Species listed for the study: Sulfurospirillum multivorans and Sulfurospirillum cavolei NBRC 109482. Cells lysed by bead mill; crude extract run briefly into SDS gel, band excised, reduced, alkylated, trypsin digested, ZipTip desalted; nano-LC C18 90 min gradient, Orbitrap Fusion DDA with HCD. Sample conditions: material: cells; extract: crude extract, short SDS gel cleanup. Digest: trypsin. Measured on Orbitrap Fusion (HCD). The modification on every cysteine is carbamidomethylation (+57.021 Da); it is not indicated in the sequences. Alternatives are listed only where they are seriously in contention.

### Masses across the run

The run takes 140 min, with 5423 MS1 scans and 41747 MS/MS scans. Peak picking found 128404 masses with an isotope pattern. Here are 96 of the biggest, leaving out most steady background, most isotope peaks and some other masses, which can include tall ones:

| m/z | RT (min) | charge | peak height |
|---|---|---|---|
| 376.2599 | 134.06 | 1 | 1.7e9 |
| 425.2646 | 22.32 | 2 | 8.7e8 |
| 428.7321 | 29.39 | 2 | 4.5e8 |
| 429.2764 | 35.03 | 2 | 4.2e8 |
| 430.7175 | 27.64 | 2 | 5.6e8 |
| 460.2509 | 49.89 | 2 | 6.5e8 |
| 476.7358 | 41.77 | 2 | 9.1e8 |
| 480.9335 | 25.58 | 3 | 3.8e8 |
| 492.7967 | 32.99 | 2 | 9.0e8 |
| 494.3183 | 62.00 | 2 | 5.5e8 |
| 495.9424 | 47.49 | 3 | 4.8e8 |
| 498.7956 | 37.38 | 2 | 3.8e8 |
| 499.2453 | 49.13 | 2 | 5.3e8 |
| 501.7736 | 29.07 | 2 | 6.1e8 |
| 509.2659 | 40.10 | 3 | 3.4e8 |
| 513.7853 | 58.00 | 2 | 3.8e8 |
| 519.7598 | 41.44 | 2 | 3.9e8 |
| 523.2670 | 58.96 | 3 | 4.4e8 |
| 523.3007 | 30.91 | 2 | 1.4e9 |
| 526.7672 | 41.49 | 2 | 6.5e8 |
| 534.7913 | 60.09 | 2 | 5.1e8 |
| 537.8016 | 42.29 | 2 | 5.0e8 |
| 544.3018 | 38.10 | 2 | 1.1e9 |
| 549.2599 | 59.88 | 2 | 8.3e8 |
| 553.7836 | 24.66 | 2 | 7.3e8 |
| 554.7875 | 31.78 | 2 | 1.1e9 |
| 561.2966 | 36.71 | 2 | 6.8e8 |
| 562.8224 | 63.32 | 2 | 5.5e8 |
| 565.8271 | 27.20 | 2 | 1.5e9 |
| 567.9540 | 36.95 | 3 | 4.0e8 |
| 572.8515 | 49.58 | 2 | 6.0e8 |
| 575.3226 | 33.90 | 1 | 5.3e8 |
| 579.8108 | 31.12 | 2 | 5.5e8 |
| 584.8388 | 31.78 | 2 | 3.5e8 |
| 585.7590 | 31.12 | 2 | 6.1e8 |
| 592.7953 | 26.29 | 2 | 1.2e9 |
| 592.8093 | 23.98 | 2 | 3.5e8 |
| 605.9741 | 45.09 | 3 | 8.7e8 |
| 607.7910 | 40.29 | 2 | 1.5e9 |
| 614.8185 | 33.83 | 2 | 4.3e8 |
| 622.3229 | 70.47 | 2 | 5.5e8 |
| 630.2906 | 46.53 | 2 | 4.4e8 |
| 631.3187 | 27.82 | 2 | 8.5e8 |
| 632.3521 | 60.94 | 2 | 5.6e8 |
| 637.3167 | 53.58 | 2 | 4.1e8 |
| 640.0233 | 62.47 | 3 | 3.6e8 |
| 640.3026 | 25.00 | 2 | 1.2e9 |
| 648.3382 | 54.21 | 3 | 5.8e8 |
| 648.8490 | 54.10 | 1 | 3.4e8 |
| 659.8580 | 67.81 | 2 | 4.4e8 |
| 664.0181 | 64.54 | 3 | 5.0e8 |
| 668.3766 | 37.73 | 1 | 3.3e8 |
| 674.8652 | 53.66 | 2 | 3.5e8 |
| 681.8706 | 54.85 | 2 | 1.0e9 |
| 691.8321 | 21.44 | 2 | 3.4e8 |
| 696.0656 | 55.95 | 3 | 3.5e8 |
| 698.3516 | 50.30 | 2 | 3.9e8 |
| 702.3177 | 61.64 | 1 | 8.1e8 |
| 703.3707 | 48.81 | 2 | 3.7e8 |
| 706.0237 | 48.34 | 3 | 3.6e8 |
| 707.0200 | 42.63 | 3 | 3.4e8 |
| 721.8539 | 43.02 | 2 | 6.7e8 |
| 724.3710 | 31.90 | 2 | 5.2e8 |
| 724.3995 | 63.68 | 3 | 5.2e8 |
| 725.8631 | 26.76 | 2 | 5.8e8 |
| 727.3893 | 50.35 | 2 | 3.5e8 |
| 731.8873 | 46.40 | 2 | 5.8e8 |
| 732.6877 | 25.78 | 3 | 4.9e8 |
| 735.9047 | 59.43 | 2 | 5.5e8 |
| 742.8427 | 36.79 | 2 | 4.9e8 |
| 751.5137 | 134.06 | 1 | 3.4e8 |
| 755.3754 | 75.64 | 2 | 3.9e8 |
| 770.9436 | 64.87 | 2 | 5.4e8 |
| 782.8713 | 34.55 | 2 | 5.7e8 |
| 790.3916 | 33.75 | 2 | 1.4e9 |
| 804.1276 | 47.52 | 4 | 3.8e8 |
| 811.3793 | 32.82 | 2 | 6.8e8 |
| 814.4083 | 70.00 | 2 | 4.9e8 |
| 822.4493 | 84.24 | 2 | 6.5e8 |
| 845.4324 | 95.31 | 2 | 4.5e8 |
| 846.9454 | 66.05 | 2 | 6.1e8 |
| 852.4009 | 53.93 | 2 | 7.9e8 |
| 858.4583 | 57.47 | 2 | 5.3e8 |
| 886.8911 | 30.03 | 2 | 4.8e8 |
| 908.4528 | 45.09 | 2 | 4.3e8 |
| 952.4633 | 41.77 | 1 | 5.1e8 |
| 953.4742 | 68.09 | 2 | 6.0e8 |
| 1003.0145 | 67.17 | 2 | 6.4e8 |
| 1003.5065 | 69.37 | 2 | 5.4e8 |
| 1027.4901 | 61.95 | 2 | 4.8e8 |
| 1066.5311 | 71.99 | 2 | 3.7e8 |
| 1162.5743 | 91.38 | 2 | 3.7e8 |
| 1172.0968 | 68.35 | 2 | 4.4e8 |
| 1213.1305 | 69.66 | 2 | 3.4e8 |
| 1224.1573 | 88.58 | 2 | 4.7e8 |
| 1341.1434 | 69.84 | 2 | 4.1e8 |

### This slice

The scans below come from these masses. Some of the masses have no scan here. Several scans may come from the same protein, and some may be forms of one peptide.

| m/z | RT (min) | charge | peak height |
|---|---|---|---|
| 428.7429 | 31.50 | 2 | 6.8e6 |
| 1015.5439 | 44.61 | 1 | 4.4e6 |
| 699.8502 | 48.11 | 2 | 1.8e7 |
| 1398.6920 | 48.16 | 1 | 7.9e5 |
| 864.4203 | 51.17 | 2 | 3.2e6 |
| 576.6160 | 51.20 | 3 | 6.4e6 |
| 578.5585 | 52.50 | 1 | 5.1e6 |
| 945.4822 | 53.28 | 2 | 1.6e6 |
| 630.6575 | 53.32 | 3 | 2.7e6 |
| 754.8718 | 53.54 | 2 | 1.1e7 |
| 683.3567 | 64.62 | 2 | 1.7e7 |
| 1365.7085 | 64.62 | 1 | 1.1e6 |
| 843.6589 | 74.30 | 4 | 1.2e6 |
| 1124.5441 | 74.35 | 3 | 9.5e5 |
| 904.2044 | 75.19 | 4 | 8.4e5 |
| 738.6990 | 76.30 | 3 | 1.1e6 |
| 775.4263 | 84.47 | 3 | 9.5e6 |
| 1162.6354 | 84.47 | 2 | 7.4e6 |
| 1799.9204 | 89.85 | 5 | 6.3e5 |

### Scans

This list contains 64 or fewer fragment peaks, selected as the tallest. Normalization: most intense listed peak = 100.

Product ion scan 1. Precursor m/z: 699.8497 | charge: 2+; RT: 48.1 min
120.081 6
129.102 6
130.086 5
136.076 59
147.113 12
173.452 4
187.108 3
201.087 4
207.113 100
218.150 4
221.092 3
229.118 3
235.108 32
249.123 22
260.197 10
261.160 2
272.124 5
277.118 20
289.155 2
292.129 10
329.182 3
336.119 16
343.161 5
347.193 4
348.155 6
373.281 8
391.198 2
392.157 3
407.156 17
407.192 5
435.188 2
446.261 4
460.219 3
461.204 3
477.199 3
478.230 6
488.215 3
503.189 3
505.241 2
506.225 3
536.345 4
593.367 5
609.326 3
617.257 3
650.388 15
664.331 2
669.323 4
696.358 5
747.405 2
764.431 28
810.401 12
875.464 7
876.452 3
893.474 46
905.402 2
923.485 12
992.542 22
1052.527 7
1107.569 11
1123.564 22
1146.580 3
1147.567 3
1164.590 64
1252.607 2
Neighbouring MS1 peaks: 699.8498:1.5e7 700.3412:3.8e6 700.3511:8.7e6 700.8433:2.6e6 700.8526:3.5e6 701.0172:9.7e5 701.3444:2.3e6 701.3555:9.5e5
Hits: {"AYGDVENGGYLLK": 0.99}
From: Transketolase (SMUL_2669, A0AA86AN61)
Peak assignments:
129.10: y1-H2O
130.09: y1-NH3
136.08: imm(Y)
147.11: y1
207.11: a2
221.09: internal YG
229.12: internal VE
235.11: b2
260.20: y2
272.12: internal GDV
292.13: b3
336.12: internal YGD
343.16: internal VEN
373.28: y3
391.20: internal GGYL
392.16: internal NGGY
407.16: b4
435.19: internal YGDV
478.23: a5
488.22: b5-H2O
506.23: b5
536.35: y4
593.37: y5
617.26: b6-H2O
650.39: y6
664.33: y12^2
747.41: y7-NH3
764.43: y7
875.46: y8-H2O
876.45: y8-NH3
893.47: y8
992.54: y9
1107.57: y10
1146.58: y11-H2O
1147.57: y11-NH3
1164.59: y11
Likely co-fragmented peptide: FEAELNSYVEAK (2+, m/z 700.34): y2 218.15, b2 277.12, y3 347.19, b3 348.16, y4 446.26, b4 477.20, y5 609.33, y6 696.36, y7 810.40, y8 923.49, y9 1052.53, y10 1123.56, y11 1252.61

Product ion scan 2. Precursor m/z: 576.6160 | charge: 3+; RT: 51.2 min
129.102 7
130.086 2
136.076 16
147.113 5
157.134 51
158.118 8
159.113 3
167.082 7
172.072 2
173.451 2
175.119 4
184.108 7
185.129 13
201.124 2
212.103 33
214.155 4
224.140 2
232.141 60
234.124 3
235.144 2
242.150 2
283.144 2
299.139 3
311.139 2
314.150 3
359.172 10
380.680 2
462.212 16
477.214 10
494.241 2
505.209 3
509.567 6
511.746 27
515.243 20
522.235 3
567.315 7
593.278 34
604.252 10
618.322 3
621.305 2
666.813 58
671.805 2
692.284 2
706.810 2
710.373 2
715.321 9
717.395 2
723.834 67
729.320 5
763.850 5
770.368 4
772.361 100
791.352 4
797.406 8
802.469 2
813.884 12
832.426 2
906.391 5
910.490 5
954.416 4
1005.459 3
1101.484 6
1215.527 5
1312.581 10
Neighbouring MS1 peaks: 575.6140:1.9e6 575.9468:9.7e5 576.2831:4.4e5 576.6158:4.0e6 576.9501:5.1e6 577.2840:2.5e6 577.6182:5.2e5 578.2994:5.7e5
Hits: {"ALPNFYVYRPCDGR": 0.99}
From: Transketolase (SMUL_2669, A0AA86AN61)
Peak assignments:
136.08: imm(Y)
157.13: a2
175.12: y1
184.11: internal PN-CO
185.13: b2
212.10: internal PN
232.14: y2
283.14: internal FY-CO
311.14: internal FY
359.17: internal PNF
380.68: y6^2
462.21: y7^2
511.75: y8^2
515.24: y12^3
522.24: internal PNFY
593.28: y9^2
604.25: y5
621.31: internal PNFYV
666.81: y10^2
715.32: y11-NH3^2
723.83: y11^2
763.85: y12-NH3^2
772.36: y12^2
906.39: y7-NH3
1005.46: y8-NH3

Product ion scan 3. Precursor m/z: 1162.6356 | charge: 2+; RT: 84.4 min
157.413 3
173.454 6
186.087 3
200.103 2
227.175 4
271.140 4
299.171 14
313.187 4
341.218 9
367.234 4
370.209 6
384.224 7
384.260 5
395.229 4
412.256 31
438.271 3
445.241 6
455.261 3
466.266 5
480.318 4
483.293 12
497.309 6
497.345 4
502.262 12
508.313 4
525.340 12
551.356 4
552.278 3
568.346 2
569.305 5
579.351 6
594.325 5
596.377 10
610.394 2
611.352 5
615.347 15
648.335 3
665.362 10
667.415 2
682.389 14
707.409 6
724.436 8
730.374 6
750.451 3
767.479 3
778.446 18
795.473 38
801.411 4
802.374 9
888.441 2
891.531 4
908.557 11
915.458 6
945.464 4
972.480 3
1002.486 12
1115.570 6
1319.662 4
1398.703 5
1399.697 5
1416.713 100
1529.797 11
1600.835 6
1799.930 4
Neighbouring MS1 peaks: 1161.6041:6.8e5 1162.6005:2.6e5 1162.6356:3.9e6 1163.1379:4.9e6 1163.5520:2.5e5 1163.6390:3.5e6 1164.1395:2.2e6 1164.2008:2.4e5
Hits: {"ILNAIAQAIPGFLGGSADLGPSNK": 0.99}
From: Transketolase (SMUL_2669, A0AA86AN61)
Peak assignments:
186.09: internal NA
200.10: internal AQ
227.18: b2
271.14: internal AQA
299.17: internal LNA
313.19: internal IAQ
341.22: b3
370.21: internal NAIA
384.22: internal AIAQ
384.26: a4
395.23: b4-NH3
412.26: b4
445.24: y4
497.35: a5
502.26: y5
508.31: b5-NH3
525.34: b5
579.35: b6-NH3
596.38: b6
615.35: y6
707.41: b7-NH3
724.44: b7
730.37: y7
767.48: a8
778.45: b8-NH3
795.47: b8
801.41: y8
888.44: y9
891.53: b9-NH3
908.56: b9
945.46: y10
1002.49: y11
1115.57: y12
1319.66: y14
1398.70: y15-H2O
1399.70: y15-NH3
1416.71: y15
1529.80: y16
1600.84: y17
1799.93: y19

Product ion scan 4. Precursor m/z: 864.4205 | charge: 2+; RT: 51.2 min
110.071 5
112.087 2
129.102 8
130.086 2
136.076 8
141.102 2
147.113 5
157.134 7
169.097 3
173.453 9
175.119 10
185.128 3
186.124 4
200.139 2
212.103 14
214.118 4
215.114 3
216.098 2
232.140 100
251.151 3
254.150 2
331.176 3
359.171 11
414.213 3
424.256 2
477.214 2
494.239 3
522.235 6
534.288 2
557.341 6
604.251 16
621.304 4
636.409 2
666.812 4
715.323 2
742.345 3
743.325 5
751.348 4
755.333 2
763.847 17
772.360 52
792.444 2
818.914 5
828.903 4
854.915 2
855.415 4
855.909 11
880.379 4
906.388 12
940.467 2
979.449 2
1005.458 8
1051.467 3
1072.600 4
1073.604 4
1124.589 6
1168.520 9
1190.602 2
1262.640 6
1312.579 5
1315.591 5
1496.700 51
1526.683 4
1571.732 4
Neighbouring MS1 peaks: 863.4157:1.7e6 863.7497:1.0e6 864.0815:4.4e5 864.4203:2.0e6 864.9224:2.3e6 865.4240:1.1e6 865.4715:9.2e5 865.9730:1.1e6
Same neutral mass as scan 2, in a different charge state and at about the same time. The peaks in common include scan 2's b2, y1, y2, y5, y10^2 and y12^2.
Hits: {"ALPNFYVYRPCDGR": 0.90}
From: Transketolase (SMUL_2669, A0AA86AN61)
Peak assignments:
112.09: imm(R-NH3)
136.08: imm(Y)
157.13: a2
175.12: y1
185.13: b2
212.10: internal PN
215.11: y2-NH3
232.14: y2
359.17: internal PNF
522.24: internal PNFY
604.25: y5
621.30: internal PNFYV
666.81: y10^2
715.32: y11-NH3^2
742.35: y6-H2O
743.33: y6-NH3
763.85: y12-NH3^2
772.36: y12^2
828.90: y13^2
855.42: precursor-H2O^2
855.91: precursor-NH3^2
906.39: y7-NH3
1005.46: y8-NH3
1124.59: b9
1168.52: y9-NH3
1315.59: y10-NH3
1496.70: b12
1526.68: y12-NH3

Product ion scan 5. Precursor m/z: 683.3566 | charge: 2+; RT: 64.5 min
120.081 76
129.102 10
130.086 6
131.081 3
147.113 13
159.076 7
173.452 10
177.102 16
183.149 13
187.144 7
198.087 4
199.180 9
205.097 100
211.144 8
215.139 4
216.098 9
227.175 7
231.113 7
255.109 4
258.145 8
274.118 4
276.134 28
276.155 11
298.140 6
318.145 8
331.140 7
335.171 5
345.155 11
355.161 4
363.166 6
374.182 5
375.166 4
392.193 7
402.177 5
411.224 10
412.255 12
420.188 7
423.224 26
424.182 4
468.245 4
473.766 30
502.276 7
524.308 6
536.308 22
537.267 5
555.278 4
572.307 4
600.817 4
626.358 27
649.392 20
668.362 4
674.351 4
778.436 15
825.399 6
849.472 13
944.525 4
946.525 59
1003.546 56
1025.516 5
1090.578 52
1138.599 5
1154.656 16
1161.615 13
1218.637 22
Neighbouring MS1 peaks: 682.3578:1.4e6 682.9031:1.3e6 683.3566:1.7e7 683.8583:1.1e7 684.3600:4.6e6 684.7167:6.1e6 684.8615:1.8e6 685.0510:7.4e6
Hits: {"FGASGPAELLFEK": 0.99}
From: Transketolase (SMUL_2669, A0AA86AN61)
Peak assignments:
120.08: imm(F)
129.10: y1-H2O
130.09: y1-NH3
131.08: internal AS-CO
147.11: y1
159.08: internal AS
177.10: a2
198.09: internal GAS-H2O
199.18: internal LL-CO
205.10: b2
216.10: internal GAS
227.18: internal LL
258.15: y2-H2O
276.13: b3
276.16: y2
298.14: internal PAE
335.17: a4
345.16: b4-H2O
355.16: internal GPAE
363.17: b4
392.19: a5
402.18: b5-H2O
411.22: internal PAEL
420.19: b5
423.22: y3
473.77: y8^2
502.28: y9^2
524.31: internal PAELL
536.31: y4
572.31: y11-H2O^2
600.82: y12-H2O^2
649.39: y5
674.35: precursor-H2O^2
778.44: y6
849.47: y7
946.53: y8
1003.55: y9
1161.62: y11
1218.64: y12

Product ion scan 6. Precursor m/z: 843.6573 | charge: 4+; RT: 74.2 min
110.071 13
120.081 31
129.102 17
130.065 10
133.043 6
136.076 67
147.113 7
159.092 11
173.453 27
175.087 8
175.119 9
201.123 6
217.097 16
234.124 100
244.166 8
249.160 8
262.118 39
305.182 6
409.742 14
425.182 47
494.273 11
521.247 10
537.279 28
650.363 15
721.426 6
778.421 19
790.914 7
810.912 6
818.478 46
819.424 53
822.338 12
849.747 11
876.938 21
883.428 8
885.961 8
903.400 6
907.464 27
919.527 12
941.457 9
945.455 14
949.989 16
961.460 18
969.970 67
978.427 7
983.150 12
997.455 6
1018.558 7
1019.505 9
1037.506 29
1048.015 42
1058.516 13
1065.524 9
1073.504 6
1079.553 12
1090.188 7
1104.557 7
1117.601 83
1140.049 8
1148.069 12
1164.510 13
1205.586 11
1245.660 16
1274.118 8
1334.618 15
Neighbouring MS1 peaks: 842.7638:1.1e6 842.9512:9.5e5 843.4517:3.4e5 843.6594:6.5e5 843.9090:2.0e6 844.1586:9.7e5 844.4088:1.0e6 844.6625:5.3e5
Hits: {"NFYIWTHDSIGVGEDGPTHQPIEQLSQFR": 0.99}
From: Transketolase (SMUL_2669, A0AA86AN61)
Peak assignments:
110.07: imm(H)
120.08: imm(F)
136.08: imm(Y)
159.09: imm(W)
175.12: y1
201.12: internal SI
234.12: a2
262.12: b2
425.18: b3
537.28: y4
650.36: y5
778.42: y6
790.91: y13^2
810.91: y14-NH3^2
819.42: y14^2
849.75: y23^3
876.94: y15^2
883.43: y24^3
907.46: y7
941.46: y16^2
945.46: y25^3
961.46: y17-NH3^2
969.97: y17^2
983.15: y26^3
1019.51: y18^2
1037.51: y27^3
1048.02: y19^2
1104.56: y20^2
1117.60: y9
1148.07: y21^2
1164.51: b9
1205.59: y22^2
1245.66: y10
1274.12: y23^2
1334.62: b11

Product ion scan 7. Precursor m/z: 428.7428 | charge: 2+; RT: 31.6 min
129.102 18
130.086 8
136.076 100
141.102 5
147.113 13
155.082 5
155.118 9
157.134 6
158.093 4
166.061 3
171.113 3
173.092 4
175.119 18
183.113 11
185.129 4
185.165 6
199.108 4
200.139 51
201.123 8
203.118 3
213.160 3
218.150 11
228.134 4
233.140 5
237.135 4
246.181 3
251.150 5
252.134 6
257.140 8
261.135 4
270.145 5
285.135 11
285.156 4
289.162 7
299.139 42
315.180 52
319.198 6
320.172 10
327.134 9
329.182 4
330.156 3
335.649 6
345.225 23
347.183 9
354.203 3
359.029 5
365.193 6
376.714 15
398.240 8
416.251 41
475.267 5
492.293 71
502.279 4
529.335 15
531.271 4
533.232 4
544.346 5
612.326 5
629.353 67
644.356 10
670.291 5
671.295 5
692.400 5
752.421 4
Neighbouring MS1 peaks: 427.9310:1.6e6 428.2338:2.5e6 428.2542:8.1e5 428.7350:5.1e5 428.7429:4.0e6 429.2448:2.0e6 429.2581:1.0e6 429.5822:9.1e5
Hits: {"NIHFGIR": 0.95}
From: Transketolase (SMUL_2669, A0AA86AN61)
Peak assignments:
158.09: y1-NH3
175.12: y1
200.14: a2
228.13: b2
315.18: y5^2
345.23: y3
347.18: b3-H2O
365.19: b3
475.27: y4-NH3
492.29: y4
612.33: y5-NH3
629.35: y5

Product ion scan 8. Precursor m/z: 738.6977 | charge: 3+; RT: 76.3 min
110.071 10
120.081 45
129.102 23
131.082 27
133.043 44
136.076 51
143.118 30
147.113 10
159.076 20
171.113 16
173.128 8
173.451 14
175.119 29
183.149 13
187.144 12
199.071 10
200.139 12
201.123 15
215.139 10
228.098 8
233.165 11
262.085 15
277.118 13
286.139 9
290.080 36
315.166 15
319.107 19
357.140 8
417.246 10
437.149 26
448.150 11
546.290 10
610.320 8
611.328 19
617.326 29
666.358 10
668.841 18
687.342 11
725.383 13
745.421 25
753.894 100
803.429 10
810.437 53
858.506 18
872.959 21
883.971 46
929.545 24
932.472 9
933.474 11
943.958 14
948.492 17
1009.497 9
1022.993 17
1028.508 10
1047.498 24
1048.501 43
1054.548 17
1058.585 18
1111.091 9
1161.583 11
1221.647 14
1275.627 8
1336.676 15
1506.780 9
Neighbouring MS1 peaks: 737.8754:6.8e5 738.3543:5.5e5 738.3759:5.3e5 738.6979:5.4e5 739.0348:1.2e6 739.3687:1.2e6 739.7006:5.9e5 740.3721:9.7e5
Hits: {"SACEFLGLDYEALKAELER": 0.99}
From: Transketolase (SMUL_2669, A0AA86AN61)
Peak assignments:
120.08: imm(F)
131.08: a2
133.04: imm(C(cam))
136.08: imm(Y)
143.12: internal LG-CO
159.08: b2
171.11: internal LG
175.12: y1
200.14: internal KA
262.09: internal CE-CO
277.12: internal EF
286.14: internal GLD
290.08: internal CE
319.11: b3
417.25: y3
437.15: internal CEF
448.15: b4
546.29: y4
611.33: y10^2
617.33: y5
668.84: y11^2
725.38: y12^2
745.42: y6
753.89: y13^2
810.44: y14^2
858.51: y7
883.97: y15^2
929.55: y8
948.49: y16^2
1028.51: y17^2
1058.59: y9
1221.65: y10
1336.68: y11
1506.78: y13

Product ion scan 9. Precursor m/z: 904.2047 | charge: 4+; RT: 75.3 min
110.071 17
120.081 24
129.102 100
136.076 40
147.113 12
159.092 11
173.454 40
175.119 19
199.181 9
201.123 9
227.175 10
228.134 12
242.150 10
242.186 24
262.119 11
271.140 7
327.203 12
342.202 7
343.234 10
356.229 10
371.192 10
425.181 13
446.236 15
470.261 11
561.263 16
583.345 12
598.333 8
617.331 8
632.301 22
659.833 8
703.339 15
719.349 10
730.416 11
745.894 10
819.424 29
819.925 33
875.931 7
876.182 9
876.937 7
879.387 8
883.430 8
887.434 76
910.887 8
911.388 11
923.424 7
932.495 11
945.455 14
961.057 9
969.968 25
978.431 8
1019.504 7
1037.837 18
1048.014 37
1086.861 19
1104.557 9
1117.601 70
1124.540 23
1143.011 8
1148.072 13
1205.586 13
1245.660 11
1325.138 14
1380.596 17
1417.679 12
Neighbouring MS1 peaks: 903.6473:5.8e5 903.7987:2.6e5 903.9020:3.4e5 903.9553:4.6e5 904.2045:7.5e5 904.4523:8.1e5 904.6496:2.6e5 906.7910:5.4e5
Hits: {"LKNFYIWTHDSIGVGEDGPTHQPIEQLSQFR picked at isotope +1": 0.99}
From: Transketolase (SMUL_2669, A0AA86AN61)
Peak assignments:
110.07: imm(H)
120.08: imm(F)
136.08: imm(Y)
159.09: imm(W)
175.12: y1
201.12: internal SI
242.15: internal QL
242.19: b2
262.12: internal NF
327.20: internal IGVG
356.23: b3
371.19: internal IEQ
425.18: internal NFY
659.83: b10^2
819.42: y14^2
819.93: y14^2+i
876.94: y15^2
883.43: y24^3
945.46: y25^3
969.97: y17^2
1019.50: y18^2
1048.01: y19^2
1104.56: y20^2
1117.60: y9
1124.54: y29^3
1148.07: y21^2
1205.59: y22^2
1245.66: y10
1417.68: y25^2

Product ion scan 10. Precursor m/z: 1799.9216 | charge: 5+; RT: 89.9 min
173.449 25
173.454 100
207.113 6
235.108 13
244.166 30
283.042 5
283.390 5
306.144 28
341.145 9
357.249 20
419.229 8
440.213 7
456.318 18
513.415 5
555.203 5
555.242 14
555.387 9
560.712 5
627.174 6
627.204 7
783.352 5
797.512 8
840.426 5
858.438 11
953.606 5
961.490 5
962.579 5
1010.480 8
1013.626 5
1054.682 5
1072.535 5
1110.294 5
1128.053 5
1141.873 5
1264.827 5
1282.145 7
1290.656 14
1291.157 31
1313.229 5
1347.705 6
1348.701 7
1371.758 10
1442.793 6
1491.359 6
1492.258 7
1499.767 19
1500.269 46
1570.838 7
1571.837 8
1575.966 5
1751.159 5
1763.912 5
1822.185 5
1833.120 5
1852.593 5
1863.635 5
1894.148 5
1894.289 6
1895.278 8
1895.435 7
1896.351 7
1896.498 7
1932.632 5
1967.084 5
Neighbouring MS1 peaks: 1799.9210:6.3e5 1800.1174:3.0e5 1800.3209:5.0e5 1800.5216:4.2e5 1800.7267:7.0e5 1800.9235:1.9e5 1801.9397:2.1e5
Hits: no reliable match

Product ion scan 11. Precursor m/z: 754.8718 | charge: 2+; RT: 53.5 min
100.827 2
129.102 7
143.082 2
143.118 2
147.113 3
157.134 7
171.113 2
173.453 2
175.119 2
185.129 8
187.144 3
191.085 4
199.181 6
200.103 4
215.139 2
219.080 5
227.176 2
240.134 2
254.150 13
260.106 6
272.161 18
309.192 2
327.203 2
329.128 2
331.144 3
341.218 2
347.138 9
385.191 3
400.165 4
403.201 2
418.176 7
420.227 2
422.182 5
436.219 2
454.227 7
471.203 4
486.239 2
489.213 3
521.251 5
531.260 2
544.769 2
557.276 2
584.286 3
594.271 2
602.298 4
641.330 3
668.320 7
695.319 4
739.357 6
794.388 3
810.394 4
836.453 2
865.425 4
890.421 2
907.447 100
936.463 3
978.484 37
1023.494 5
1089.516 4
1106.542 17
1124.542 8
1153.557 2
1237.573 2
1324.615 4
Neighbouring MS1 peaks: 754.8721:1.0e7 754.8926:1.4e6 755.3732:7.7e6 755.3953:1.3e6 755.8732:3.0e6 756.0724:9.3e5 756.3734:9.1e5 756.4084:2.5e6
Hits: {"ALSMQAPAAFVCSR": 0.99}
From: Transketolase (SMUL_2669, A0AA86AN61)
Peak assignments:
143.08: internal AA
157.13: a2
175.12: y1
185.13: b2
191.09: internal SM-CO
200.10: internal QA
219.08: internal SM
240.13: internal APA
254.15: b3-H2O
260.11: internal MQ
272.16: b3
329.13: internal SMQ-H2O
331.14: internal MQA
347.14: internal SMQ
385.19: b4-H2O
403.20: b4
418.18: internal SMQA
422.18: y3
454.23: y8^2
521.25: y4
531.26: b5
544.77: y10-H2O^2
584.29: b6-H2O
602.30: b6
668.32: y5
739.36: y6
810.39: y7
890.42: y8-NH3
907.45: y8
978.48: y9
1089.52: y10-NH3
1106.54: y10
1237.57: y11
1324.62: y12
Likely co-fragmented peptide: GITITSAAVTCTWK (2+, m/z 754.89): y1 147.11, b2 171.11, y4 594.27, y5 695.32, y6 794.39, y7 865.43, y8 936.46, y9 1023.49, y10 1124.54

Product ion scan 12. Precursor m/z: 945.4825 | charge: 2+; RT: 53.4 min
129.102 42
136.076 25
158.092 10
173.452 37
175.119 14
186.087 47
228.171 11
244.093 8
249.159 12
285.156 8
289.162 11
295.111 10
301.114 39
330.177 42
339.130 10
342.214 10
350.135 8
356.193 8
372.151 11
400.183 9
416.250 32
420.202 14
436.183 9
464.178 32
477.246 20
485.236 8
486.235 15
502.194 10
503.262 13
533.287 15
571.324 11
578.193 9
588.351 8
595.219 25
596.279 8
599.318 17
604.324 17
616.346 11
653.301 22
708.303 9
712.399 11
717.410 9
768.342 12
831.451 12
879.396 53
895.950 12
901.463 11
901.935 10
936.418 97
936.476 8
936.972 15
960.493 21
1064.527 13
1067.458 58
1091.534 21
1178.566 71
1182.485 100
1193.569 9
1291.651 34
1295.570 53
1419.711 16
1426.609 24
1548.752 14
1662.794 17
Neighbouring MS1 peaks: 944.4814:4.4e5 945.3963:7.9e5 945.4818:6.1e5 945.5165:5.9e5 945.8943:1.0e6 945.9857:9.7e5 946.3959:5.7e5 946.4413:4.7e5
Hits: {"VKNEQLSMENLALNMR": 0.99}
From: DNA recombination protein RmuC (rmuC, A0AA86DYJ4)
Peak assignments:
158.09: y1-NH3
175.12: y1
228.17: b2
342.21: b3
372.15: internal NEQ
420.20: y3
485.24: internal NEQL
533.29: y4
571.32: a5
599.32: b5
604.32: y5
712.40: b6
717.41: y6
831.45: y7
895.95: y15^2
936.48: precursor-H2O^2
936.97: precursor-NH3^2
960.49: y8
1091.53: y9
1178.57: y10
1291.65: y11
1419.71: y12
1548.75: y13
1662.79: y14
Likely co-fragmented peptide: NADYMIDMGPEGGSYGGR (2+, m/z 945.40): b2 186.09, y3 289.16, b3 301.11, b4 464.18, b5 595.22, y6 596.28, y7 653.30, b6 708.30, y9 879.40, y10 936.42, y11 1067.46, y12 1182.49, y13 1295.57, y14 1426.61

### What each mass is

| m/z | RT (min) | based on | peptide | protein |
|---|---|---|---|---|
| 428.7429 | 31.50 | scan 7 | NIHFGIR | Transketolase (A0AA86AN61) |
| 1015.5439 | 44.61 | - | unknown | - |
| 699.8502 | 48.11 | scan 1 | AYGDVENGGYLLK | Transketolase (A0AA86AN61) |
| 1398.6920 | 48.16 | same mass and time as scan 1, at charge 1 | AYGDVENGGYLLK | Transketolase (A0AA86AN61) |
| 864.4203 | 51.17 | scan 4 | ALPNFYVYRPCDGR | Transketolase (A0AA86AN61) |
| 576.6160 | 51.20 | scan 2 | ALPNFYVYRPCDGR | Transketolase (A0AA86AN61) |
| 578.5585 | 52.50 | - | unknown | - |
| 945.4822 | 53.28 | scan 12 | VKNEQLSMENLALNMR | rmuC |
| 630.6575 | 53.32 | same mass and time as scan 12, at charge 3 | VKNEQLSMENLALNMR | rmuC |
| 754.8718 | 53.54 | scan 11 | ALSMQAPAAFVCSR | Transketolase (A0AA86AN61) |
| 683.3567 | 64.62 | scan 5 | FGASGPAELLFEK | Transketolase (A0AA86AN61) |
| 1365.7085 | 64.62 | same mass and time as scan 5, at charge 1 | FGASGPAELLFEK | Transketolase (A0AA86AN61) |
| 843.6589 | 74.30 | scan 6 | NFYIWTHDSIGVGEDGPTHQPIEQLSQFR | Transketolase (A0AA86AN61) |
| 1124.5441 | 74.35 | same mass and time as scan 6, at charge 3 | NFYIWTHDSIGVGEDGPTHQPIEQLSQFR | Transketolase (A0AA86AN61) |
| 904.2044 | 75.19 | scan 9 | LKNFYIWTHDSIGVGEDGPTHQPIEQLSQFR picked at isotope +1 | Transketolase (A0AA86AN61) |
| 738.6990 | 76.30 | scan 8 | SACEFLGLDYEALKAELER | Transketolase (A0AA86AN61) |
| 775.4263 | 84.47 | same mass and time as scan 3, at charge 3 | ILNAIAQAIPGFLGGSADLGPSNK | Transketolase (A0AA86AN61) |
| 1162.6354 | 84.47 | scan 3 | ILNAIAQAIPGFLGGSADLGPSNK | Transketolase (A0AA86AN61) |
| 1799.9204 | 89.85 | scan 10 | unknown | - |

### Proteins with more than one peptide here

- Scans 1, 2, 3, 4, 5, 6, 7, 8, 9 and 11: 9 peptides of Transketolase (SMUL_2669, A0AA86AN61). These scans cover residues 354-377, 391-397, 440-484, 493-506, 517-529, 615-627 and 638-656 of its 664 residues.